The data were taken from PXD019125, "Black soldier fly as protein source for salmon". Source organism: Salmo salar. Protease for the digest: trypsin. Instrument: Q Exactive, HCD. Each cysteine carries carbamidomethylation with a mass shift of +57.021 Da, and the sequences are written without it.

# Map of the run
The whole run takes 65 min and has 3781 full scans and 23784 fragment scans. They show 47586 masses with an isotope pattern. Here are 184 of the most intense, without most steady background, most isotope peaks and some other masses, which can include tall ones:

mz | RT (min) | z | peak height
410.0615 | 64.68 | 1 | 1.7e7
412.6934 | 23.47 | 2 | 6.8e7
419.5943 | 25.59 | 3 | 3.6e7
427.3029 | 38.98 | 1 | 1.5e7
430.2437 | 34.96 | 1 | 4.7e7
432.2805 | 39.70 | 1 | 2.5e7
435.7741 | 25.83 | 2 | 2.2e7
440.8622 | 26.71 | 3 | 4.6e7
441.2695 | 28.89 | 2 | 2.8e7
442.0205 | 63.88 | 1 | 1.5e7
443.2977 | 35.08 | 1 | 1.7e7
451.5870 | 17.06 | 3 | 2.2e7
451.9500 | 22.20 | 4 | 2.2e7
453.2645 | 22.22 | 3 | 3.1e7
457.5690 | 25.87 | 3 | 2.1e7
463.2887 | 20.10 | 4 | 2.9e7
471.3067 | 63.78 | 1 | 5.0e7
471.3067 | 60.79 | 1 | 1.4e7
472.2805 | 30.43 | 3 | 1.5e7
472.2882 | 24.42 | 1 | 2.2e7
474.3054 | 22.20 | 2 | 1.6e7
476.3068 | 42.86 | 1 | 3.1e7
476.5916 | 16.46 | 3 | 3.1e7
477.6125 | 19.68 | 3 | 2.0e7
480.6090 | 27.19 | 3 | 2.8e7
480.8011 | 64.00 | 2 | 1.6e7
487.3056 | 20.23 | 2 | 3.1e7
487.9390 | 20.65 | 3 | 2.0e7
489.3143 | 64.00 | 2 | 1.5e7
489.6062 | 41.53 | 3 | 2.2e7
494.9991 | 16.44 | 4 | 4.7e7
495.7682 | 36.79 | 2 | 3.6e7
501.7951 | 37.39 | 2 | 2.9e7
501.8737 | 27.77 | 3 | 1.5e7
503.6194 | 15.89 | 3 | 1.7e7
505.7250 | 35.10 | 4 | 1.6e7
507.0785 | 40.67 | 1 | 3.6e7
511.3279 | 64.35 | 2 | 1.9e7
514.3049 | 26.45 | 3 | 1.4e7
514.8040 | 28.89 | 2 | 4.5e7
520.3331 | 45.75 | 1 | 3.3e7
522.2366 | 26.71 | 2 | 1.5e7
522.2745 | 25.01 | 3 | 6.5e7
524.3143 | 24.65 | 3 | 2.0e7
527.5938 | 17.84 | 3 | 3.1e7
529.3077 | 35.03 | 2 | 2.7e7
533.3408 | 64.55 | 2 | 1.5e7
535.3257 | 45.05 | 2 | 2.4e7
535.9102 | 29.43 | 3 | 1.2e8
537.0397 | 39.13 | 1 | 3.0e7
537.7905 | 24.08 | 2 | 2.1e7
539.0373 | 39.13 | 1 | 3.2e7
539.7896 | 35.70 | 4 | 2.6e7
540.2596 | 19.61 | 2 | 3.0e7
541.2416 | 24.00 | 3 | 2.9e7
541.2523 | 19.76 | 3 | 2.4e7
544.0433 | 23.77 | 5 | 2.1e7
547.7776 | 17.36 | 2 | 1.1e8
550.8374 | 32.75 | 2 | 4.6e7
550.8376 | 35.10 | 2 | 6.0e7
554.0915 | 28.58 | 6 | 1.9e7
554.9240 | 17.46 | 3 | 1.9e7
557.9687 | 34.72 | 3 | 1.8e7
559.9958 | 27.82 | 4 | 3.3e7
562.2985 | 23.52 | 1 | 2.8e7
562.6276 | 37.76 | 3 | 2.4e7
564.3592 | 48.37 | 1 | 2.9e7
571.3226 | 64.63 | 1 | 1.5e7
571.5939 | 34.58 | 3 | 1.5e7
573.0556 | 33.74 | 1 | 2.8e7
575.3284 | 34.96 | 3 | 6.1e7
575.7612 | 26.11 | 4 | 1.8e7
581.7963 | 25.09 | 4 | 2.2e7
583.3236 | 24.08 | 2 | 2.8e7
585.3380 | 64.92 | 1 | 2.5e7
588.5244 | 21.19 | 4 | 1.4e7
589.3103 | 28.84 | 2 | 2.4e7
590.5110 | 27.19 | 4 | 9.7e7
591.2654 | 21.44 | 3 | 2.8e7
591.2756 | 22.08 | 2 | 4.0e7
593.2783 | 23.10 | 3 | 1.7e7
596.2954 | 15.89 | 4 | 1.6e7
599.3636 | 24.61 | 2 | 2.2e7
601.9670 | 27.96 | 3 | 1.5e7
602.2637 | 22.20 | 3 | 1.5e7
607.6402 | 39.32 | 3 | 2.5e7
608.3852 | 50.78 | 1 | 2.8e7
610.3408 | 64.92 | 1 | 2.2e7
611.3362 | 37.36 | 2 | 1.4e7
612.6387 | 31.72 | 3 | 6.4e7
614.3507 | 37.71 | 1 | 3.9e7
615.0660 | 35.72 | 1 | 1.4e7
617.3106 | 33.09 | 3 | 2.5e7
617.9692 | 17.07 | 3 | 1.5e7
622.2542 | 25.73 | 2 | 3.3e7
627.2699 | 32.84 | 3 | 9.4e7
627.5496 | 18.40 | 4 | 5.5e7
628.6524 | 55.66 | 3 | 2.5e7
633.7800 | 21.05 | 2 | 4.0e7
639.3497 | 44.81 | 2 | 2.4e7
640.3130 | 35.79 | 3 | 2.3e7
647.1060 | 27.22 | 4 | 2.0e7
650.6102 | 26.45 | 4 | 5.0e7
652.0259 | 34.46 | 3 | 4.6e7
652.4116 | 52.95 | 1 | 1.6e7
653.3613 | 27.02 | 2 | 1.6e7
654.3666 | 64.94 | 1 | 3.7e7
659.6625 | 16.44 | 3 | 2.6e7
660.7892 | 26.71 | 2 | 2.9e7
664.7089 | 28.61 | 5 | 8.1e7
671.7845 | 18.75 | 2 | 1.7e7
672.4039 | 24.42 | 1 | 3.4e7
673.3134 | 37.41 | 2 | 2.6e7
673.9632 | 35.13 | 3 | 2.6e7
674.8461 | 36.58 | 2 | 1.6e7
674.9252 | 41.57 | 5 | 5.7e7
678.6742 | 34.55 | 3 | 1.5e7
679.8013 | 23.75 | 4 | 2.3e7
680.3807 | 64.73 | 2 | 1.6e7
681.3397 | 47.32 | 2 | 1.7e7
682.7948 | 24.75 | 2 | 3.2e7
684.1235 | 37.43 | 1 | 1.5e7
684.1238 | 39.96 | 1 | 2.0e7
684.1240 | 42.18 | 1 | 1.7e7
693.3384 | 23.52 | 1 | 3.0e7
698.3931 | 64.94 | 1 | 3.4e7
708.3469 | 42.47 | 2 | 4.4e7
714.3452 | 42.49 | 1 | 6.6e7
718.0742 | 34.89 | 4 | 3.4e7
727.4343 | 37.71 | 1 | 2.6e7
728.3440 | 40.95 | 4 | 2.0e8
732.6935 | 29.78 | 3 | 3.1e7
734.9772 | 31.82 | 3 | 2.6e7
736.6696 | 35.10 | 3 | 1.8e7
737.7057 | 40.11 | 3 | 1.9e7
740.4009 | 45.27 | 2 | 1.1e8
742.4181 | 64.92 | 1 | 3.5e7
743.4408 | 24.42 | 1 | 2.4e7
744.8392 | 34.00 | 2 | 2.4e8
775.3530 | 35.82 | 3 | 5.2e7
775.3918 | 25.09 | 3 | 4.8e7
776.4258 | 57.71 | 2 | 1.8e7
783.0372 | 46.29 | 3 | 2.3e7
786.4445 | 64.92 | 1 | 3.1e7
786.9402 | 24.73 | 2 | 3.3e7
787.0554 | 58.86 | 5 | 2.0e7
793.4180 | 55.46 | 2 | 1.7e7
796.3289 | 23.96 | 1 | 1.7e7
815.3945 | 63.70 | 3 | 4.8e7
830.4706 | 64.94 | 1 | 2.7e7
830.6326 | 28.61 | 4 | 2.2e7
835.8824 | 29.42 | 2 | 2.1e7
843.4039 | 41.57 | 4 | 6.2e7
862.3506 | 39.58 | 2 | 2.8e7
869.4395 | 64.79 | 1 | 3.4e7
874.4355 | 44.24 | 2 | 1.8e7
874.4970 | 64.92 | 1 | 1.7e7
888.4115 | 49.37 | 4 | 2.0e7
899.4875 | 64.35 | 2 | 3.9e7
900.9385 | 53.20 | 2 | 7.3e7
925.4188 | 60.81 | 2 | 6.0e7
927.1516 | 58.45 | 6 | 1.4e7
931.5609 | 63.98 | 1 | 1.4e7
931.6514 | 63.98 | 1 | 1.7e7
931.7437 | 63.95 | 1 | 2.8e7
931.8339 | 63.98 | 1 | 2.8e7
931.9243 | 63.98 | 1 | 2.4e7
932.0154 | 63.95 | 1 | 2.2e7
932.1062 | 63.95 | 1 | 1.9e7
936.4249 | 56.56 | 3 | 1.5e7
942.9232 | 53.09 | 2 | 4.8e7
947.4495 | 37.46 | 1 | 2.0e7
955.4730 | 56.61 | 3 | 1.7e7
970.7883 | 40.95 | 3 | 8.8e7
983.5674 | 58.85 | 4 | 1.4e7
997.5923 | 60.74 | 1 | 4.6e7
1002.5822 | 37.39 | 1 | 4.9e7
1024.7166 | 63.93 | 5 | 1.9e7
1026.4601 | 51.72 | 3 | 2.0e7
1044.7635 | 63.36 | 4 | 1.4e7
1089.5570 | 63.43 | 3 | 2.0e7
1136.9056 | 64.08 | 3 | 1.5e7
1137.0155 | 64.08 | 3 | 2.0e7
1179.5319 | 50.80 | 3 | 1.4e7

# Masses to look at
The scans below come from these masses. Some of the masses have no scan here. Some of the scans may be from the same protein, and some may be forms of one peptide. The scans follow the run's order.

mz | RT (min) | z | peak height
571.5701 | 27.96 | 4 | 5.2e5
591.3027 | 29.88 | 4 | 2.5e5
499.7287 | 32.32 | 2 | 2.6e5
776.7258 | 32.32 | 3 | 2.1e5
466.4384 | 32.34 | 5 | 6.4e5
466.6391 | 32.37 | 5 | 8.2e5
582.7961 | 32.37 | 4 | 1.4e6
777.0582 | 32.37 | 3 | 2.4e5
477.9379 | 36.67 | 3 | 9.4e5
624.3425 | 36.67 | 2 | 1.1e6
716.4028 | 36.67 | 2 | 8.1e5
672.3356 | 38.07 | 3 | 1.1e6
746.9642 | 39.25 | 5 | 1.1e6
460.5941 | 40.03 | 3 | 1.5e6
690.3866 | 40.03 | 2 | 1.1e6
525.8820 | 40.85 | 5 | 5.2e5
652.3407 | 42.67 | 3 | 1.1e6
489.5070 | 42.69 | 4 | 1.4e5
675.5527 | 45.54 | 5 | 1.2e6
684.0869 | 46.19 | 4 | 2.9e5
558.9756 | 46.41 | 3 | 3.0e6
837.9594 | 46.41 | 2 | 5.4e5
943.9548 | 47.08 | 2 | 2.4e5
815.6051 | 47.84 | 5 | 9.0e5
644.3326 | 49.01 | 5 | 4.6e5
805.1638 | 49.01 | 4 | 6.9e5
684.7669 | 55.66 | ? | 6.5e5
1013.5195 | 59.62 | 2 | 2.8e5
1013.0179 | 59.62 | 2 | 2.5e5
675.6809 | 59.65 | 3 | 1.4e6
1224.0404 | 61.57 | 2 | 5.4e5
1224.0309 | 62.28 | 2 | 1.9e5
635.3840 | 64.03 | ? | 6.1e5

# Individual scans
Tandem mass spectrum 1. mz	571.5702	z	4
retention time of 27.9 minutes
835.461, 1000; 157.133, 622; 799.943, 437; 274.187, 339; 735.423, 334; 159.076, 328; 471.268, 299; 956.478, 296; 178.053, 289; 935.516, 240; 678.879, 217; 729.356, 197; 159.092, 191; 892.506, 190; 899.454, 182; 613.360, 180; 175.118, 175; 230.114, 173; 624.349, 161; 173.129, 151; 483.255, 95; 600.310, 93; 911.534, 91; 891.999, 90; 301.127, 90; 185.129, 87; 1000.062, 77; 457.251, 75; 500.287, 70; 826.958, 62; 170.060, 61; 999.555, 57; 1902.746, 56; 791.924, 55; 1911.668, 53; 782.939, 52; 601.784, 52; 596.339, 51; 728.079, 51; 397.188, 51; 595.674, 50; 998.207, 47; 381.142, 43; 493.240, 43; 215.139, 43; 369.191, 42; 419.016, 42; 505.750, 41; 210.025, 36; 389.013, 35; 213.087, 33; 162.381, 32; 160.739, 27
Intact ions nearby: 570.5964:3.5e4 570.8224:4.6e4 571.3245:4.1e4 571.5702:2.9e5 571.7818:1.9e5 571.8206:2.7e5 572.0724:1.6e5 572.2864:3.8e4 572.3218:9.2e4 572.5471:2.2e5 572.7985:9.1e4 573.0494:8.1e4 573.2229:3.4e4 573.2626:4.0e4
ID: AITGASLAEIMAKRNQKPEVR, almost certain, 99%
What each peak is: {"175.118": "y1 +R", "274.187": "y2 +V", "500.287": "y4 +PE", "613.360": "y10++", "678.879": "y11++ +M", "735.423": "y12++ +I", "799.943": "y13++ +E", "835.461": "y14++ +A", "891.999": "y15++ +L", "935.516": "y16++ +S", "999.555": "y18++ +GA", "185.129": "b2 +AI", "892.506": "b17++", "826.958": "y14-NH3++", "483.255": "b6-H2O", "596.339": "b7-H2O", "157.133": "a2", "159.076": "int(TG)", "215.139": "int(IT)", "230.114": "int(TGA)", "1000.062": "y18++ isotope"}

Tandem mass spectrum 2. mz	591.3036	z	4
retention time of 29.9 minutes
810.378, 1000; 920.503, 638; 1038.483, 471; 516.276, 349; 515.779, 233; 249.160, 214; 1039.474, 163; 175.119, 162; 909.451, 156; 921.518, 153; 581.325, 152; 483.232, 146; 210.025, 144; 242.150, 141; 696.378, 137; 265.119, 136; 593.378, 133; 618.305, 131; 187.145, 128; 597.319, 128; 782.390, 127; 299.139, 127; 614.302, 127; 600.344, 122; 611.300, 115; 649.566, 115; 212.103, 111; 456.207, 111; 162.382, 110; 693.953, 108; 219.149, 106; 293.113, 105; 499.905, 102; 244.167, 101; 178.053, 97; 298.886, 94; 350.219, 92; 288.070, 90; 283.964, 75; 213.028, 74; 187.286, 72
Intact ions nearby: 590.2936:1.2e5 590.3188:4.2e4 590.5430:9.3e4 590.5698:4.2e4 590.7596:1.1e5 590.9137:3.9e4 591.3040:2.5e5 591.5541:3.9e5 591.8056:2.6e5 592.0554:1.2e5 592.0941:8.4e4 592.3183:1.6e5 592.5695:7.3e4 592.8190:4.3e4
ID: YYRPTEVEYLQGDSTKALTK, highly likely, 90%
What each peak is: {"920.503": "y9", "581.325": "y11++ +LQ", "483.232": "b3 +YYR", "810.378": "b6 +PTE", "909.451": "b7 +V", "1038.483": "b8 +E", "515.779": "y10-H2O++", "516.276": "y10-NH3++", "299.139": "a2", "242.150": "int(LQ)", "265.119": "int(EY-CO)", "293.113": "int(EY)"}

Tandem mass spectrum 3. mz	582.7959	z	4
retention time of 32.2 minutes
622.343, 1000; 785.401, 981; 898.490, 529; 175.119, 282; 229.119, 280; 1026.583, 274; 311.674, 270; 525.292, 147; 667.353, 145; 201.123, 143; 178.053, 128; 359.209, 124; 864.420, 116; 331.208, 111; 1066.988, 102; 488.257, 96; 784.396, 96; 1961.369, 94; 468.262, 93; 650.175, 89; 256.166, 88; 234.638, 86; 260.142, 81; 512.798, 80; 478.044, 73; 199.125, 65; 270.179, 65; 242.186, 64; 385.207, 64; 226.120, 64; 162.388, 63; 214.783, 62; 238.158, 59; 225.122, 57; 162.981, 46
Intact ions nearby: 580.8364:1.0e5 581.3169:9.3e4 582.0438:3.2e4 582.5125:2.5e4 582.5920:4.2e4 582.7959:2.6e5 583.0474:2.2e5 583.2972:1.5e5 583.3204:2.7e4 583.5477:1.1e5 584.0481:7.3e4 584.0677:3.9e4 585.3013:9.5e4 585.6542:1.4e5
ID: MKVELCSFSGYKIYPGHGVR, almost certain, 99%
What each peak is: {"175.119": "y1 +R", "331.208": "y3 +GV", "468.262": "y4 +H", "234.638": "y4++", "525.292": "y5 +G", "622.343": "y6 +P", "311.674": "y6++", "785.401": "y7 +Y", "898.490": "y8 +I", "1026.583": "y9 +K", "667.353": "y12++ +SGY", "784.396": "y14++ +SF", "864.420": "y15++ +C", "260.142": "b2 +MK", "359.209": "b3 +V", "488.257": "b4 +E", "226.120": "y4-NH3++", "201.123": "int(VE-CO)", "229.119": "int(VE)", "242.186": "int(KI)"}

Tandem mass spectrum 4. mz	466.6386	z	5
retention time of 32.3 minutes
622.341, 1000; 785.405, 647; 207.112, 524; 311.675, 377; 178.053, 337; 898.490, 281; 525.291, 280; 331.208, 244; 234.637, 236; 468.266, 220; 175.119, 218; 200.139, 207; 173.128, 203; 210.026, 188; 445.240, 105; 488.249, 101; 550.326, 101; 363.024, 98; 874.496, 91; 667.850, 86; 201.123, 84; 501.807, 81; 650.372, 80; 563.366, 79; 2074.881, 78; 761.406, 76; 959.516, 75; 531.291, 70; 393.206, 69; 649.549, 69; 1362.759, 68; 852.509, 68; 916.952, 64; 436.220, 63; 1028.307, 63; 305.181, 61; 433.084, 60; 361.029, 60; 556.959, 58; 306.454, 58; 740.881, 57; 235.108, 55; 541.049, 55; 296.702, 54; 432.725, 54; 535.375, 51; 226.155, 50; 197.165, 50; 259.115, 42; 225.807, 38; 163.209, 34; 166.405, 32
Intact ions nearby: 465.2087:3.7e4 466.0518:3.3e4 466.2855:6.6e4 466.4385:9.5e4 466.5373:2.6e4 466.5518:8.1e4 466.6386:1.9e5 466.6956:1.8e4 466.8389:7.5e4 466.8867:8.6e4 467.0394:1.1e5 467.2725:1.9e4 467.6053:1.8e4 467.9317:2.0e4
ID: MKVELCSFSGYKIYPGHGVR with an M+1 precursor, almost certain, 99%
What each peak is: {"175.119": "y1 +R", "331.208": "y3 +GV", "468.266": "y4 +H", "234.637": "y4++", "525.291": "y5 +G", "622.341": "y6 +P", "311.675": "y6++", "785.405": "y7 +Y", "393.206": "y7++", "898.490": "y8 +I", "445.240": "y12+++", "740.881": "y13++ +F", "488.249": "b4", "207.112": "int(SF-CO)", "235.108": "int(SF)", "436.220": "int(SGYK)"}

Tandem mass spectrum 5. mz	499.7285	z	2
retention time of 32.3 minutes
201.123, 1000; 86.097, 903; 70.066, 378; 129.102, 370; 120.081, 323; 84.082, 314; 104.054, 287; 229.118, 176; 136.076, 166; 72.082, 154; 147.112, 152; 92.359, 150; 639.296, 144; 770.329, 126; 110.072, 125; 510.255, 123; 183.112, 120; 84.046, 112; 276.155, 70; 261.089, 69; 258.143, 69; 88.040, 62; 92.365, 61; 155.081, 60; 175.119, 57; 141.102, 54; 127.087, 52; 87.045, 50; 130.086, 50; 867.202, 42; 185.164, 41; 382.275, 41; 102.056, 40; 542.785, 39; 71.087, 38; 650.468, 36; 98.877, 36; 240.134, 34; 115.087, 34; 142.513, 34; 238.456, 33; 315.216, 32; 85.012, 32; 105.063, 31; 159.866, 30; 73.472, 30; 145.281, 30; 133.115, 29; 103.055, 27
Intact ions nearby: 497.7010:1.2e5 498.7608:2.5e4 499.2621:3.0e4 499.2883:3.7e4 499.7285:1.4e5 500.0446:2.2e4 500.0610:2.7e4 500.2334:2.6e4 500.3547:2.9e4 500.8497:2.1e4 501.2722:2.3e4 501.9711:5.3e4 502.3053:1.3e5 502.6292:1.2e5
ID: DLMEYAEK, almost certain, 99%
What each peak is: {"147.112": "y1 +K", "276.155": "y2 +E", "510.255": "y4 +YA", "639.296": "y5 +E", "770.329": "y6 +M", "229.118": "b2 +DL", "129.102": "y1-H2O", "130.086": "y1-NH3", "258.143": "y2-H2O", "88.040": "a1", "201.123": "a2", "261.089": "int(ME)", "84.046": "imm(E-H2O)", "84.082": "imm(K-NH3)", "86.097": "imm(L/I)", "102.056": "imm(E)", "104.054": "imm(M)", "136.076": "imm(Y)"}

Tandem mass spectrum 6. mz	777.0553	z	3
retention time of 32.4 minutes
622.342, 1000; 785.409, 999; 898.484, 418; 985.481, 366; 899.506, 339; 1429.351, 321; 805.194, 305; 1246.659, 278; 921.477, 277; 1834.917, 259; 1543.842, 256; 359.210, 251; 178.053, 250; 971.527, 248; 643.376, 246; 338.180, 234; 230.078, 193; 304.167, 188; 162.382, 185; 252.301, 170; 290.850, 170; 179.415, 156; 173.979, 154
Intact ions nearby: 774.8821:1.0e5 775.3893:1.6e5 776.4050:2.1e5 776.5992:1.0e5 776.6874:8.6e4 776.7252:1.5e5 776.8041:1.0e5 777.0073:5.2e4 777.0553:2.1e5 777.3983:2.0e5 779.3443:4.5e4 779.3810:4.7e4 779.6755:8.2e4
ID: MKVELCSFSGYKIYPGHGVR with an M+1 precursor, highly likely, 90%
What each peak is: {"622.342": "y6", "785.409": "y7 +Y", "898.484": "y8 +I", "1246.659": "y11 +GYK", "985.481": "y17++", "359.210": "b3 +MKV"}

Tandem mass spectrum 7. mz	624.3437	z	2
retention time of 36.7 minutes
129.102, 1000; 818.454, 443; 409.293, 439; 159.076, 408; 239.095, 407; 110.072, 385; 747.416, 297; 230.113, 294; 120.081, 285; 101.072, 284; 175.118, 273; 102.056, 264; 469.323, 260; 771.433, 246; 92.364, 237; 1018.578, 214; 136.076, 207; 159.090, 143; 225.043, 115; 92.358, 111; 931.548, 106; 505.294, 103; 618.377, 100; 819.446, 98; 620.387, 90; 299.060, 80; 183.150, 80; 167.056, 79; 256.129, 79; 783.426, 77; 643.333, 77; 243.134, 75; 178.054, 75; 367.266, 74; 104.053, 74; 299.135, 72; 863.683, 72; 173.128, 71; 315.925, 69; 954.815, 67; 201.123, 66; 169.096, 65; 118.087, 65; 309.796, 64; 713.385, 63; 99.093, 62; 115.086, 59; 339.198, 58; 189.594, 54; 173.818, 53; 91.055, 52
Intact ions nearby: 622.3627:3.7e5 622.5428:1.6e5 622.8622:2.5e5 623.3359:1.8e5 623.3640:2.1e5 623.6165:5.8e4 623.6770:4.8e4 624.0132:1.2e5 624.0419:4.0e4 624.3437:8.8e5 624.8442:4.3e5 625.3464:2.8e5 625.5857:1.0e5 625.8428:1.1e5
ID: TGASLAEIMAKR, almost certain, 99%
What each peak is: {"175.118": "y1 +R", "505.294": "y4 +MAK", "618.377": "y5 +I", "747.416": "y6 +E", "818.454": "y7 +A", "931.548": "y8 +L", "1018.578": "y9 +S", "159.076": "b2 +TG", "230.113": "b3 +A", "299.135": "b4-H2O", "102.056": "imm(E)", "104.053": "imm(M)"}

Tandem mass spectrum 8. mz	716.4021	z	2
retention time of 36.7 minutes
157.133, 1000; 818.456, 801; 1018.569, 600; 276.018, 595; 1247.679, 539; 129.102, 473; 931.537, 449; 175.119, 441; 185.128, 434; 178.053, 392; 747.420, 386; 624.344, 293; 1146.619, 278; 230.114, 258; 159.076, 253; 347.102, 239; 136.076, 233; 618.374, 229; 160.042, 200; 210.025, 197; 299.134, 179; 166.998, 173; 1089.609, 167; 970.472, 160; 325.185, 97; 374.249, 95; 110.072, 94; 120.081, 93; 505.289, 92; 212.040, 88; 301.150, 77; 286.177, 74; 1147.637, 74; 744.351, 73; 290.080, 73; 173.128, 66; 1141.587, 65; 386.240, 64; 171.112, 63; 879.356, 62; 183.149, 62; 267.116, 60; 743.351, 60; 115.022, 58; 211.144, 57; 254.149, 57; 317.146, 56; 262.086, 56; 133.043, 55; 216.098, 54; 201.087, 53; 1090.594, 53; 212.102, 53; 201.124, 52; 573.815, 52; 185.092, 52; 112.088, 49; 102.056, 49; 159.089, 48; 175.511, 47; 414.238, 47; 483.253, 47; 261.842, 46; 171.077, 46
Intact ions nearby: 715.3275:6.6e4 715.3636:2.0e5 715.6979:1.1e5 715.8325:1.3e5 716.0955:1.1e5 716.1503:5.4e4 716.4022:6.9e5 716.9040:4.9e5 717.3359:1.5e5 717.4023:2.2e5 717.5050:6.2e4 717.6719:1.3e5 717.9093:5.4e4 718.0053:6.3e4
Against scan 7, the neutral mass is about 184.12 Da heavier. The two peak together, so the shorter may have broken off the longer in the ion source. Shared peaks include that scan's y1, y4, y5, y6, y7, y8 and y9. Shifted by that mass: scan 7's b3 to 414.238 (b5 here).
ID: AITGASLAEIMAKR, almost certain, 99%
What each peak is: {"175.119": "y1 +R", "374.249": "y3 +AK", "505.289": "y4 +M", "618.374": "y5 +I", "747.420": "y6 +E", "818.456": "y7 +A", "931.537": "y8 +L", "1018.569": "y9 +S", "1089.609": "y10 +A", "1146.619": "y11 +G", "573.815": "y11++", "1247.679": "y12 +T", "624.344": "y12++", "185.128": "b2 +AI", "286.177": "b3 +T", "414.238": "b5 +GA", "325.185": "b4-H2O", "483.253": "b6-H2O", "157.133": "a2", "386.240": "a5", "159.076": "int(TG)", "173.128": "int(SL-CO)", "201.087": "int(AE)", "201.124": "int(SL)", "212.102": "int(TGA-H2O)", "216.098": "int(GAS)", "230.114": "int(TGA)", "317.146": "int(TGAS)", "102.056": "imm(E)", "112.088": "imm(R-NH3)"}

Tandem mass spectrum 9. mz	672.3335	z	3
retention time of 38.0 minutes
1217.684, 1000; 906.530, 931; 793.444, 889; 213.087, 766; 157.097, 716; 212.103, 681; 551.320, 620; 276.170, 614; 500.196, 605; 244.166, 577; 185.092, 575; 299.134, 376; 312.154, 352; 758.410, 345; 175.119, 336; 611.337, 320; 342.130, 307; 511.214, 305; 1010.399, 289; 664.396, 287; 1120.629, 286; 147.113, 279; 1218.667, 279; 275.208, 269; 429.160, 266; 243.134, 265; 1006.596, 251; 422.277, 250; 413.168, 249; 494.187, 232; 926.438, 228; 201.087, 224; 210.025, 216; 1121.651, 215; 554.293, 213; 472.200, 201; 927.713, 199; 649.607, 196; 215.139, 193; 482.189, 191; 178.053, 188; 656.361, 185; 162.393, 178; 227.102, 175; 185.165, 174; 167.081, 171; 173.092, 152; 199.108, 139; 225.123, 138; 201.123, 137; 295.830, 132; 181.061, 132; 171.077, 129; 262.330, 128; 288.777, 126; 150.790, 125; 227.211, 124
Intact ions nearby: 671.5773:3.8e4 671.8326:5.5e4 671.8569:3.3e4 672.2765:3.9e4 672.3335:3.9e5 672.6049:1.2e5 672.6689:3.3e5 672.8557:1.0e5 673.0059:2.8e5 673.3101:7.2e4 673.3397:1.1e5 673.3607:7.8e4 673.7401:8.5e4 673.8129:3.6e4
ID: SPEDAPNSPDVLEIEFKK, highly likely, 90%
What each peak is: {"147.113": "y1 +K", "275.208": "y2 +K", "422.277": "y3 +F", "551.320": "y4 +E", "664.396": "y5 +I", "793.444": "y6 +E", "906.530": "y7 +L", "1120.629": "y9 +DV", "1217.684": "y10 +P", "758.410": "y13++ +PNS", "185.092": "b2 +SP", "429.160": "b4 +ED", "500.196": "b5 +A", "1010.399": "b10", "167.081": "b2-H2O", "482.189": "b5-H2O", "926.438": "b17-NH3++", "157.097": "a2", "199.108": "int(PE-CO)", "212.103": "int(PN)", "213.087": "int(PD)", "215.139": "int(LE-CO)", "225.123": "int(LE-H2O)", "227.102": "int(PE)", "243.134": "int(LE)", "276.170": "int(FK)", "299.134": "int(PNS)", "312.154": "int(PDV)", "342.130": "int(PED)", "413.168": "int(PEDA)", "511.214": "int(PNSPD)"}

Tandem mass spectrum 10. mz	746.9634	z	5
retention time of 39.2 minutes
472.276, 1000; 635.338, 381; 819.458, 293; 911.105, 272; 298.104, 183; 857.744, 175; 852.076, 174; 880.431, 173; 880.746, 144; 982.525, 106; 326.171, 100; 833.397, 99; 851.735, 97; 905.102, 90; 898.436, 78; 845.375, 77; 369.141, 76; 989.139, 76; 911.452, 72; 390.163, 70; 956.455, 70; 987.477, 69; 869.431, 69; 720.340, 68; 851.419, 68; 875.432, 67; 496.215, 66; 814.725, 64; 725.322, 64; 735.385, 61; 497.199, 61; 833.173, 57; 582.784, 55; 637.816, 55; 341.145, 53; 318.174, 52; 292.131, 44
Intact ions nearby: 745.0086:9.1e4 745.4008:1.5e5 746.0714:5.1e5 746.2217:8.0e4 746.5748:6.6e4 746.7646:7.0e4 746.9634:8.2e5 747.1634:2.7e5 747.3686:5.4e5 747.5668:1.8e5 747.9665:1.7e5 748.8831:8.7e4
ID: QEGAQYVSHGATGKGNDQIRFELTCYALYPEVK with an M+1 precursor, about even, 45% or QEGAQYVSHGATGKGN[+0.9840]DQIRFELTCYALYPEVK, less likely, 10%
Deamidation and a 13C precursor both add about 1 Da.
What each peak is, taking the likeliest candidate: {"472.276": "y4", "635.338": "y5 +Y", "318.174": "y5++", "819.458": "y7 +AL", "982.525": "y8 +Y", "298.104": "b3-NH3", "369.141": "b4-NH3", "496.215": "b5-H2O", "497.199": "b5-NH3", "845.375": "b8-H2O", "292.131": "int(QY)", "326.171": "int(PEV)", "390.163": "int(YPE)"}

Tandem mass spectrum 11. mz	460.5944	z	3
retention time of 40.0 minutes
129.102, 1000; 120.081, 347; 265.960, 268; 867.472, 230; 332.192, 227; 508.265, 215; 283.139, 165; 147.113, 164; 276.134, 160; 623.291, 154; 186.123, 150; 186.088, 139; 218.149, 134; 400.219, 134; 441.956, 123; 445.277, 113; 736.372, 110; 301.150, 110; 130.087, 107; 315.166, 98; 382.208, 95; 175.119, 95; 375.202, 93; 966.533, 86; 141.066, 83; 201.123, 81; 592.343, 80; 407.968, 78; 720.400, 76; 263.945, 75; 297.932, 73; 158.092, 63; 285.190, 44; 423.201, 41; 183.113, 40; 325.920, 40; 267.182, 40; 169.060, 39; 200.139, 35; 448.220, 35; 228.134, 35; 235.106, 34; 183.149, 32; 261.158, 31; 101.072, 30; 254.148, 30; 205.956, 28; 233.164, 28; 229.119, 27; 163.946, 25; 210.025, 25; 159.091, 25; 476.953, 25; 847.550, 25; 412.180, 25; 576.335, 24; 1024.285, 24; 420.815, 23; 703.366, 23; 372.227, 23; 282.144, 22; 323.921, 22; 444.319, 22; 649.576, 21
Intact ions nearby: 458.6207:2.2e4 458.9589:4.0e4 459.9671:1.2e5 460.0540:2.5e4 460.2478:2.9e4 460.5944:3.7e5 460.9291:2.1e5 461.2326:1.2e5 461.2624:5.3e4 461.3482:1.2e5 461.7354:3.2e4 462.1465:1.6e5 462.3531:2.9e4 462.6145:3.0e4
ID: IDGKVFQFLNAK, almost certain, 99%
What each peak is: {"147.113": "y1 +K", "218.149": "y2 +A", "332.192": "y3 +N", "445.277": "y4 +L", "592.343": "y5 +F", "720.400": "y6 +Q", "867.472": "y7 +F", "966.533": "y8 +V", "576.335": "y10++ +GK", "229.119": "b2 +ID", "129.102": "y1-H2O", "130.087": "y1-NH3", "200.139": "y2-H2O", "315.166": "y3-NH3", "703.366": "y6-NH3", "201.123": "a2", "285.190": "int(GKV)", "301.150": "int(DGK)", "375.202": "int(VFQ)", "400.219": "int(DGKV)", "423.201": "int(FQF)", "101.072": "imm(Q)", "120.081": "imm(F)"}

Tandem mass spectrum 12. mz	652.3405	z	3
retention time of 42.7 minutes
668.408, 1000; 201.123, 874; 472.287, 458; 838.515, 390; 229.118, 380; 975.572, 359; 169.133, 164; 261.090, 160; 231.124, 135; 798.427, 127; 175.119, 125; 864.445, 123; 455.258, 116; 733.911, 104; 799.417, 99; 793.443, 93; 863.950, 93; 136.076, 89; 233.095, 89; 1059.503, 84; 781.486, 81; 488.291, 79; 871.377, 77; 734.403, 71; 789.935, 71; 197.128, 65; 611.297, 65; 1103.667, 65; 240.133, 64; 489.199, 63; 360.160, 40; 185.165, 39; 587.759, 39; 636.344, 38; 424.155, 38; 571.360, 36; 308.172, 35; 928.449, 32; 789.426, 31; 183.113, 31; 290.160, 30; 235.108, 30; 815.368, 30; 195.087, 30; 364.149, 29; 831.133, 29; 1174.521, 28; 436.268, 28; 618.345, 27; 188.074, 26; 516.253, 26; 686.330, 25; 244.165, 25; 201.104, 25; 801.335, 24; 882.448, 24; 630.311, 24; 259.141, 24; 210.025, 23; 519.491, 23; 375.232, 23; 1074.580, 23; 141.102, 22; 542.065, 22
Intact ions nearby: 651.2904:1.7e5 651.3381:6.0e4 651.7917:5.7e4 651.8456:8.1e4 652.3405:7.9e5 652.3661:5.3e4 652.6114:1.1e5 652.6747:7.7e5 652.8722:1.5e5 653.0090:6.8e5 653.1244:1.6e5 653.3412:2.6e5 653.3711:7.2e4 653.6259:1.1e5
ID: DLMEYAEKHGIPVPVTR, almost certain, 99%
What each peak is: {"175.119": "y1 +R", "375.232": "y3 +VT", "472.287": "y4 +P", "571.360": "y5 +V", "668.408": "y6 +P", "781.486": "y7 +I", "838.515": "y8 +G", "975.572": "y9 +H", "488.291": "y9++", "1103.667": "y10 +K", "733.911": "y13++ +YAE", "798.427": "y14++ +E", "863.950": "y15++ +M", "229.118": "b2 +DL", "360.160": "b3 +M", "489.199": "b4 +E", "1174.521": "b10", "587.759": "b10++", "259.141": "y2-NH3", "455.258": "y4-NH3", "789.426": "y14-H2O++", "201.123": "a2", "169.133": "int(PV-CO)", "195.087": "int(HG)", "197.128": "int(PV)", "233.095": "int(ME-CO)", "235.108": "int(YA)", "261.090": "int(ME)", "308.172": "int(HGI)", "364.149": "int(EYA)", "424.155": "int(MEY)", "436.268": "int(KHGI)", "136.076": "imm(Y)", "864.445": "y15++ isotope"}

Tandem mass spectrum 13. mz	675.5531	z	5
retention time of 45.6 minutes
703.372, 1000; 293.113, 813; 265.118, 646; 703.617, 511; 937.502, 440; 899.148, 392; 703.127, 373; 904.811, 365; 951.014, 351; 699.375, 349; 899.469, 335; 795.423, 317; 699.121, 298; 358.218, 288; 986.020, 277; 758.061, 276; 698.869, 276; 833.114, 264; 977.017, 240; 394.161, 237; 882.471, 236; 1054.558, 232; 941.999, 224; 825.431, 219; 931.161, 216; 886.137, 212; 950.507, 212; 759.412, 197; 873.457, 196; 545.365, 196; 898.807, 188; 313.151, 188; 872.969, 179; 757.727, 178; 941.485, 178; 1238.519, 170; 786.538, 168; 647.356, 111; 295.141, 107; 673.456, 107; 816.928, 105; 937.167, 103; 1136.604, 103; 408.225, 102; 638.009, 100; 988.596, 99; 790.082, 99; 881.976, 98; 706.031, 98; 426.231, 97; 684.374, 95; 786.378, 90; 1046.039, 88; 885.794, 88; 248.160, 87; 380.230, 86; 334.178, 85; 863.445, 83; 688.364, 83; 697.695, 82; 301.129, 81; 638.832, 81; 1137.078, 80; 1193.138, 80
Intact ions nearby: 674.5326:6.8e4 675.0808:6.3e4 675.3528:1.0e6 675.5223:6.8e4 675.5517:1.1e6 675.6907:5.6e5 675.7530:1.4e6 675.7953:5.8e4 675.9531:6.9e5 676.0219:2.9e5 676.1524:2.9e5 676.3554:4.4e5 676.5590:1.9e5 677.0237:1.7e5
ID: GIYETPGGTILYHAHLDIETFTLDREVRR with an M+1 precursor, highly likely, 90%
What each peak is: {"358.218": "y5++", "825.431": "y13++", "881.976": "y14++ +L", "950.507": "y15++ +H", "986.020": "y16++ +A", "1054.558": "y17++ +H", "703.372": "y17+++", "757.727": "y18+++ +Y", "795.423": "y19+++ +L", "833.114": "y20+++ +I", "885.794": "y22+++ +GT", "904.811": "y23+++ +G", "937.167": "y24+++ +P", "334.178": "b3 +GIY", "759.412": "y12-NH3++", "816.928": "y13-NH3++", "872.969": "y14-H2O++", "873.457": "y14-NH3++", "941.485": "y15-H2O++", "941.999": "y15-NH3++", "977.017": "y16-H2O++", "1046.039": "y17-NH3++", "313.151": "int(TPGG)", "394.161": "int(YET)", "758.061": "y18+++ isotope", "882.471": "y14++ isotope", "937.502": "y24+++ isotope", "951.014": "y15++ isotope"}

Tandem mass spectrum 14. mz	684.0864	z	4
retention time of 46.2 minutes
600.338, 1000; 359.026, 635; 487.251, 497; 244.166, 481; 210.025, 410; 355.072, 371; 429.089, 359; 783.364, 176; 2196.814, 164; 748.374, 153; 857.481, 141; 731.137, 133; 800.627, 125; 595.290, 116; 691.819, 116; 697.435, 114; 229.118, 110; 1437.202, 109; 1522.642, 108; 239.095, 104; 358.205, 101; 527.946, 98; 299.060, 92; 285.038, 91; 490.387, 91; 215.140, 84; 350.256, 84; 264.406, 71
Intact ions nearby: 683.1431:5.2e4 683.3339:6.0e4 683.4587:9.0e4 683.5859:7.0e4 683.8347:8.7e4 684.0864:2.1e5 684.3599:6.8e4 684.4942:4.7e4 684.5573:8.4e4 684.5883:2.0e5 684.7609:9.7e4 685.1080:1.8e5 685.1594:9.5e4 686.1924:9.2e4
ID: KAPWSMDANLMHISYESGILENPK with an M+2 precursor, highly likely, 90%
What each peak is: {"244.166": "y2 +PK", "358.205": "y3 +N", "487.251": "y4 +E", "600.338": "y5 +L", "857.481": "y8 +SGI", "691.819": "b12++", "748.374": "b13++ +I", "783.364": "b14-NH3++"}

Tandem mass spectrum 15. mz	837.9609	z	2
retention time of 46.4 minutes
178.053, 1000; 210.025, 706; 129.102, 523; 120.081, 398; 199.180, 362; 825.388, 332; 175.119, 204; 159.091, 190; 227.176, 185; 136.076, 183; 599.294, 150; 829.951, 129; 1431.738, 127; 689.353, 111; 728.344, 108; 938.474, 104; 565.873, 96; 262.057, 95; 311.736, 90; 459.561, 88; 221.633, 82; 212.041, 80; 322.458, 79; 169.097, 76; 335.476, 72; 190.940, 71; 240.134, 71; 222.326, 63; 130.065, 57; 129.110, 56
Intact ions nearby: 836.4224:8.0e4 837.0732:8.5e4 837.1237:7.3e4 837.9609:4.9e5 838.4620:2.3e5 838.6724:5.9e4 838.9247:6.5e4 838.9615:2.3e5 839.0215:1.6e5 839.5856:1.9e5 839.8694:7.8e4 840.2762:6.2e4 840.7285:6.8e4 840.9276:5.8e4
ID: IIAPWRIPEFYNR, almost certain, 99%
What each peak is: {"175.119": "y1 +R", "599.294": "y4 +FYN", "728.344": "y5 +E", "825.388": "y6 +P", "938.474": "y7 +I", "689.353": "y10++ +PWR", "227.176": "b2 +II", "199.180": "a2", "169.097": "int(AP)", "120.081": "imm(F)", "136.076": "imm(Y)", "159.091": "imm(W)"}

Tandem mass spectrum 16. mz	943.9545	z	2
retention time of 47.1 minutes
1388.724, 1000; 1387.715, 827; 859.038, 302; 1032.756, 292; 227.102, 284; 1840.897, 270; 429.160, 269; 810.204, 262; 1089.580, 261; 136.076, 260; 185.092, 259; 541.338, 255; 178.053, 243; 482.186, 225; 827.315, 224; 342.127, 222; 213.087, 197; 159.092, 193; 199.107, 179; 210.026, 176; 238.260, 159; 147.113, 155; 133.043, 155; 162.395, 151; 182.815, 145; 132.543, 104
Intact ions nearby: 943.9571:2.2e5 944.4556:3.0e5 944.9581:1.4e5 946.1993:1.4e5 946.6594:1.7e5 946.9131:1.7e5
Relative to scan 9, the neutral mass is about 128.08 Da lighter. Recurring here: scan 9's b2, b4 and y1. Moved by the same mass: that scan's y10 to 1089.580 (y9 here).
ID: SPEDAPNSPDVLEIEFK, highly likely, 90%
What each peak is: {"147.113": "y1 +K", "1089.580": "y9", "1387.715": "y12 +PNS", "185.092": "b2 +SP", "429.160": "b4 +ED", "482.186": "b5-H2O", "342.127": "int(PED)", "1388.724": "y12 isotope"}

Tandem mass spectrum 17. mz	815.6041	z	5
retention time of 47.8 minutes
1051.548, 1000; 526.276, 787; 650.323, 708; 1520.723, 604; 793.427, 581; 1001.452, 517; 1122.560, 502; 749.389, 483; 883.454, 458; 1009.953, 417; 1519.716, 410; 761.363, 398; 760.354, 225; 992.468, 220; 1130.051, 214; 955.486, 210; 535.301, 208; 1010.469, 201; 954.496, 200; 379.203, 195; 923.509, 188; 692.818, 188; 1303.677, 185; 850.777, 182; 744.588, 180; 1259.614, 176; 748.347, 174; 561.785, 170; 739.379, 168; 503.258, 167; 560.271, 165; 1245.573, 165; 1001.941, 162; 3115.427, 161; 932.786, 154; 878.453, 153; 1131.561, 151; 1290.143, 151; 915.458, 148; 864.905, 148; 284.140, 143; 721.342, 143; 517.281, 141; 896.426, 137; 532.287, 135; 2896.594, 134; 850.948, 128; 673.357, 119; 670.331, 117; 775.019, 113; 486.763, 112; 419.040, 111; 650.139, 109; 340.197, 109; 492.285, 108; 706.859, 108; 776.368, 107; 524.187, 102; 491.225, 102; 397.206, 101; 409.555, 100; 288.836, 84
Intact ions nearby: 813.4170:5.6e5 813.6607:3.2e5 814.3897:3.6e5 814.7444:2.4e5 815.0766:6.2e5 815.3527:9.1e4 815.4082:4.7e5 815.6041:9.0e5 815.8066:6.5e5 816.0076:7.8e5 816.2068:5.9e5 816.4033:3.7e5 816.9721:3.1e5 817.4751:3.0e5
ID: KAPWSMDANLMHISYESGILEN[+0.9840]PKTHAPADLYLMTK, highly likely, 85%
What each peak is: {"379.203": "y3 +MTK", "492.285": "y4 +L", "883.454": "y7 +DLY", "954.496": "y8 +A", "1051.548": "y9 +P", "526.276": "y9++", "793.427": "y14++", "850.948": "y15++ +N[+0.9840]", "915.458": "y16++ +E", "1290.143": "y23++", "1001.452": "b9", "1245.573": "b11 +LM", "1009.953": "b18++", "517.281": "y9-H2O++", "864.905": "b15-NH3++", "397.206": "int(PADL)", "535.301": "int(PKTHA)", "560.271": "int(PADLY)", "673.357": "int(PADLYL)"}

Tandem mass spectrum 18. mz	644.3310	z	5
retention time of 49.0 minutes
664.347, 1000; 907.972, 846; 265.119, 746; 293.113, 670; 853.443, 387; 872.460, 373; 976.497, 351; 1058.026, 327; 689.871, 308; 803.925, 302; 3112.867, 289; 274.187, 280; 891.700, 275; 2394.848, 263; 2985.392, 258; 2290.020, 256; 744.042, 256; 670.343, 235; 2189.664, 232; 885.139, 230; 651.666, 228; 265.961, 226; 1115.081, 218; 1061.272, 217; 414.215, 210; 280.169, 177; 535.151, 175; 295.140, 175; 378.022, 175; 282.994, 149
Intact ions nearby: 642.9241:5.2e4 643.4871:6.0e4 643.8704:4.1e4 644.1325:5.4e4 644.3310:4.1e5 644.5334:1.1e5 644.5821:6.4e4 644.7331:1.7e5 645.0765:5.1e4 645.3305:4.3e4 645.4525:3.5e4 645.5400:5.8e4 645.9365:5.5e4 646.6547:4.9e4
ID: GIYETPGGTILYHAHLDIETFTLDREVR with an M+1 precursor, highly likely, 90%
What each peak is: {"274.187": "y2 +VR", "280.169": "y4++ +RE", "689.871": "y11++", "803.925": "y13++ +LD", "872.460": "y14++ +H", "907.972": "y15++ +A", "1058.026": "y17++ +YH", "976.497": "b18++", "853.443": "b16-H2O++", "414.215": "int(LYH)"}

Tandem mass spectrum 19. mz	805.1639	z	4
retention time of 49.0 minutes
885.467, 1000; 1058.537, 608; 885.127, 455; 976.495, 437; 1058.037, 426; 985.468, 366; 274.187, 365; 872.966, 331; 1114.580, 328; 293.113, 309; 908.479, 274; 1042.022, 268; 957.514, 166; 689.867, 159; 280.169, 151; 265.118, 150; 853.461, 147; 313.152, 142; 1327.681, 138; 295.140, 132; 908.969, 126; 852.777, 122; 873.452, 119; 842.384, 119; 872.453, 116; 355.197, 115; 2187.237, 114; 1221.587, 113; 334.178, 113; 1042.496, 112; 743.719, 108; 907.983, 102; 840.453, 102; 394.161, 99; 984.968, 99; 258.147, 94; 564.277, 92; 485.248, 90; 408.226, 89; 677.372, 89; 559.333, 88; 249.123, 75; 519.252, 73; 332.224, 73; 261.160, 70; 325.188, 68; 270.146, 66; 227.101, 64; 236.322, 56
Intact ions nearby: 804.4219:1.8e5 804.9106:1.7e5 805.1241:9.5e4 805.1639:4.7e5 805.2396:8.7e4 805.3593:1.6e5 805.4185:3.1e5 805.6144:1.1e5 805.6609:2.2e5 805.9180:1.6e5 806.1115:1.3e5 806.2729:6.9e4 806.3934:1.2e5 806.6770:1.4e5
ID: GIYETPGGTILYHAHLDIETFTLDREVR with an M+1 precursor, highly likely, 90%
What each peak is: {"274.187": "y2 +VR", "559.333": "y4 +RE", "280.169": "y4++", "689.867": "y11++", "872.453": "y14++ +HLD", "907.983": "y15++ +A", "1058.037": "y17++ +YH", "1114.580": "y18++ +L", "852.777": "y22+++", "885.127": "y23+++ +P", "334.178": "b3 +GIY", "564.277": "b5 +ET", "976.495": "b18++", "313.152": "int(TPGG)", "394.161": "int(YET)", "485.248": "int(LYHA)", "885.467": "y23+++ isotope", "908.479": "y15++ isotope", "1058.537": "y17++ isotope"}

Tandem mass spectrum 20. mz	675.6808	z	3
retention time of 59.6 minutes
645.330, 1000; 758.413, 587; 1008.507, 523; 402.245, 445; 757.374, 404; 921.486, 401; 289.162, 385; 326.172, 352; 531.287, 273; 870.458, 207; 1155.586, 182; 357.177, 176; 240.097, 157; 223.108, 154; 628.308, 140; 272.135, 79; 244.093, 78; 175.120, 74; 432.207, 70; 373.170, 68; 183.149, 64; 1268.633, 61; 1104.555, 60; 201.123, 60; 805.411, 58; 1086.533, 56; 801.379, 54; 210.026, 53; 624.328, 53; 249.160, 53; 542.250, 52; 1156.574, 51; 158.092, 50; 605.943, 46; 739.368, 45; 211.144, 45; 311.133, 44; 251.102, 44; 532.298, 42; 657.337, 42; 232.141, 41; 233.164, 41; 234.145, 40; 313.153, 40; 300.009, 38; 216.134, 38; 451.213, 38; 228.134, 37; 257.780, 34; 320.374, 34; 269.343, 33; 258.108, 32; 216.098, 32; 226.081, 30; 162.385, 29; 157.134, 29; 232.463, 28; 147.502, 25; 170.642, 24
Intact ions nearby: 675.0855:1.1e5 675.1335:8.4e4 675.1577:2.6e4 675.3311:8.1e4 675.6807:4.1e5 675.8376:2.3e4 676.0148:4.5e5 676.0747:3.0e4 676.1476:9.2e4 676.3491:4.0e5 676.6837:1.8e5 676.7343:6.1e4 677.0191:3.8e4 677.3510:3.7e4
ID: SKDTPLDIFSYLNEIGGR, almost certain, 99%
What each peak is: {"175.120": "y1 +R", "232.141": "y2 +G", "289.162": "y3 +G", "402.245": "y4 +I", "531.287": "y5 +E", "645.330": "y6 +N", "758.413": "y7 +L", "921.486": "y8 +Y", "1008.507": "y9 +S", "1155.586": "y10 +F", "216.134": "b2 +SK", "432.207": "b4 +DT", "757.374": "b7 +PLD", "870.458": "b8 +I", "1104.555": "b10 +FS", "158.092": "y1-NH3", "272.135": "y3-NH3", "628.308": "y6-NH3", "313.153": "b3-H2O", "624.328": "b6-H2O", "739.368": "b7-H2O", "1086.533": "b10-H2O", "183.149": "int(PL-CO)", "211.144": "int(PL)", "216.098": "int(NE-CO)", "223.108": "int(SY-CO)", "226.081": "int(NE-H2O)", "228.134": "int(LN)", "244.093": "int(NE)", "251.102": "int(SY)", "326.172": "int(PLD)", "357.177": "int(LNE)"}

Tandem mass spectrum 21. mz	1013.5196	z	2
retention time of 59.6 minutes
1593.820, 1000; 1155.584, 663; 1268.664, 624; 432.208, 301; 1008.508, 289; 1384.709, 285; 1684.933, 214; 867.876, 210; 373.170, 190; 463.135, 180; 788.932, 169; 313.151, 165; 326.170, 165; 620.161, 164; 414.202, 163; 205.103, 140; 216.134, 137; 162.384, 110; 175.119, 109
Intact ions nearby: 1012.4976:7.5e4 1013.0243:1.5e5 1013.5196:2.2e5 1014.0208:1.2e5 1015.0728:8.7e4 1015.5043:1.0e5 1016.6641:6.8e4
ID: SKDTPLDIFSYLNEIGGR with an M+1 precursor, highly likely, 90%
What each peak is: {"175.119": "y1 +R", "1008.508": "y9", "1155.584": "y10 +F", "1268.664": "y11 +I", "1593.820": "y14 +PLD", "216.134": "b2 +SK", "432.208": "b4 +DT", "313.151": "b3-H2O", "414.202": "b4-H2O", "326.170": "int(PLD)"}

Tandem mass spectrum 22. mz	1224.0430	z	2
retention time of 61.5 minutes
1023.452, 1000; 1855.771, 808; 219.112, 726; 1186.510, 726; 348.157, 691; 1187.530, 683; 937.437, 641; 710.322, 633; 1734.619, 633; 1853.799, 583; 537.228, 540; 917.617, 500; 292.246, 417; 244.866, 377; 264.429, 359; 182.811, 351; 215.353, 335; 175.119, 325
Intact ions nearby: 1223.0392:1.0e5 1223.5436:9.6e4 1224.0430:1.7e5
ID: FAEMLYNGFWYSPECEFVR with an M+2 precursor, highly likely, 90%
What each peak is: {"175.119": "y1 +R", "710.322": "y5", "1023.452": "y8 +SPE", "1186.510": "y9 +Y", "1853.799": "y14", "219.112": "b2 +FA", "348.157": "b3 +E"}

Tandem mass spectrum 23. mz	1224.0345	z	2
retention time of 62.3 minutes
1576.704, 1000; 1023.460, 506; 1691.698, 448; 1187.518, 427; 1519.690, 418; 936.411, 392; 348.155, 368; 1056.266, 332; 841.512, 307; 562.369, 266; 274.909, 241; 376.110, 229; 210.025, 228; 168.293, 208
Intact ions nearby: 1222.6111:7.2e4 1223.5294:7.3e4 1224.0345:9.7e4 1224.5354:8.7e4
ID: FAEMLYN[+0.9840]GFWYSPECEFVR with an M+1 precursor, highly likely, 85%
What each peak is: {"936.411": "y7", "1023.460": "y8 +S", "1519.690": "y11 +FWY", "1576.704": "y12 +G", "1691.698": "y13 +N[+0.9840]", "348.155": "b3 +FAE"}

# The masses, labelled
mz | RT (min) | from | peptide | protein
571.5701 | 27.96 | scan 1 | AITGASLAEIMAKRNQKPEVR | Large ribosomal subunit protein eL24 (A0A1S3NX88)
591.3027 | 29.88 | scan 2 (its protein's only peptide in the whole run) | YYRPTEVEYLQGDSTKALTK | gmds (rests on one peptide)
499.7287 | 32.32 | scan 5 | DLMEYAEK | ASSY
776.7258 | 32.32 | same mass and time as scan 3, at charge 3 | MKVELCSFSGYKIYPGHGVR | Large ribosomal subunit protein eL24 (A0A1S3NX88)
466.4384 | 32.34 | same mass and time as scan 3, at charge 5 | MKVELCSFSGYKIYPGHGVR | Large ribosomal subunit protein eL24 (A0A1S3NX88)
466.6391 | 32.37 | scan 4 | MKVELCSFSGYKIYPGHGVR with an M+1 precursor | Large ribosomal subunit protein eL24 (A0A1S3NX88)
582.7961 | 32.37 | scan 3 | MKVELCSFSGYKIYPGHGVR | Large ribosomal subunit protein eL24 (A0A1S3NX88)
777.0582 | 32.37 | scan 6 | MKVELCSFSGYKIYPGHGVR with an M+1 precursor | Large ribosomal subunit protein eL24 (A0A1S3NX88)
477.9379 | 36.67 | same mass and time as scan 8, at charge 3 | AITGASLAEIMAKR | Large ribosomal subunit protein eL24 (A0A1S3NX88)
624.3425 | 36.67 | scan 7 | TGASLAEIMAKR | Large ribosomal subunit protein eL24 (A0A1S3NX88)
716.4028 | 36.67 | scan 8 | AITGASLAEIMAKR | Large ribosomal subunit protein eL24 (A0A1S3NX88)
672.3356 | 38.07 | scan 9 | SPEDAPNSPDVLEIEFKK | ASSY
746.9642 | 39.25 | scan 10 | QEGAQYVSHGATGKGNDQIRFELTCYALYPEVK with an M+1 precursor (only a guess) | ASSY, if the peptide is right
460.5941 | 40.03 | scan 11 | IDGKVFQFLNAK | Large ribosomal subunit protein eL24 (A0A1S3NX88)
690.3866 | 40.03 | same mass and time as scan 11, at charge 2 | IDGKVFQFLNAK | Large ribosomal subunit protein eL24 (A0A1S3NX88)
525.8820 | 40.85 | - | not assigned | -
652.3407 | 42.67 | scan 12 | DLMEYAEKHGIPVPVTR | ASSY
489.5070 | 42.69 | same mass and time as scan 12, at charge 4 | DLMEYAEKHGIPVPVTR | ASSY
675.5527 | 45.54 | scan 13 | GIYETPGGTILYHAHLDIETFTLDREVRR with an M+1 precursor | ASSY
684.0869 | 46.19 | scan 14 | KAPWSMDANLMHISYESGILENPK with an M+2 precursor | ASSY
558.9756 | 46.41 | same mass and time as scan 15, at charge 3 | IIAPWRIPEFYNR | ASSY
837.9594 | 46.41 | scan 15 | IIAPWRIPEFYNR | ASSY
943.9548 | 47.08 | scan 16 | SPEDAPNSPDVLEIEFK | ASSY
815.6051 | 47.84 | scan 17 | KAPWSMDANLMHISYESGILEN[+0.9840]PKTHAPADLYLMTK | ASSY
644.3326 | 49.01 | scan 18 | GIYETPGGTILYHAHLDIETFTLDREVR with an M+1 precursor | ASSY
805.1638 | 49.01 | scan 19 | GIYETPGGTILYHAHLDIETFTLDREVR with an M+1 precursor | ASSY
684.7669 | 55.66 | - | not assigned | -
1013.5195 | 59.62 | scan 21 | SKDTPLDIFSYLNEIGGR with an M+1 precursor | ASSY
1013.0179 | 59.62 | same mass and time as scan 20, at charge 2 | SKDTPLDIFSYLNEIGGR | ASSY
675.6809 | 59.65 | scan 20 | SKDTPLDIFSYLNEIGGR | ASSY
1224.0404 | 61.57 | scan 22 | FAEMLYNGFWYSPECEFVR with an M+2 precursor | ASSY
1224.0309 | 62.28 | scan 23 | FAEMLYN[+0.9840]GFWYSPECEFVR with an M+1 precursor | ASSY
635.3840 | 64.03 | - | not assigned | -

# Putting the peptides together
- Scans 1, 3, 4, 6, 7, 8 and 11: 5 peptides of Large ribosomal subunit protein eL24 (LOC106581959, A0A1S3NX88). These scans cover residues 40-59, 63-74 and 120-140 of its 196 residues.
- Scans 5, 9, 12, 13, 14, 15, 16, 17, 18, 19, 20, 21, 22 and 23: 11 peptides of Argininosuccinate synthase (ASSY, B5XAP9). These scans cover residues 140-152, 158-228, 242-259, 279-307 and 316-334 of its 412 residues. Scan 10 may belong here too.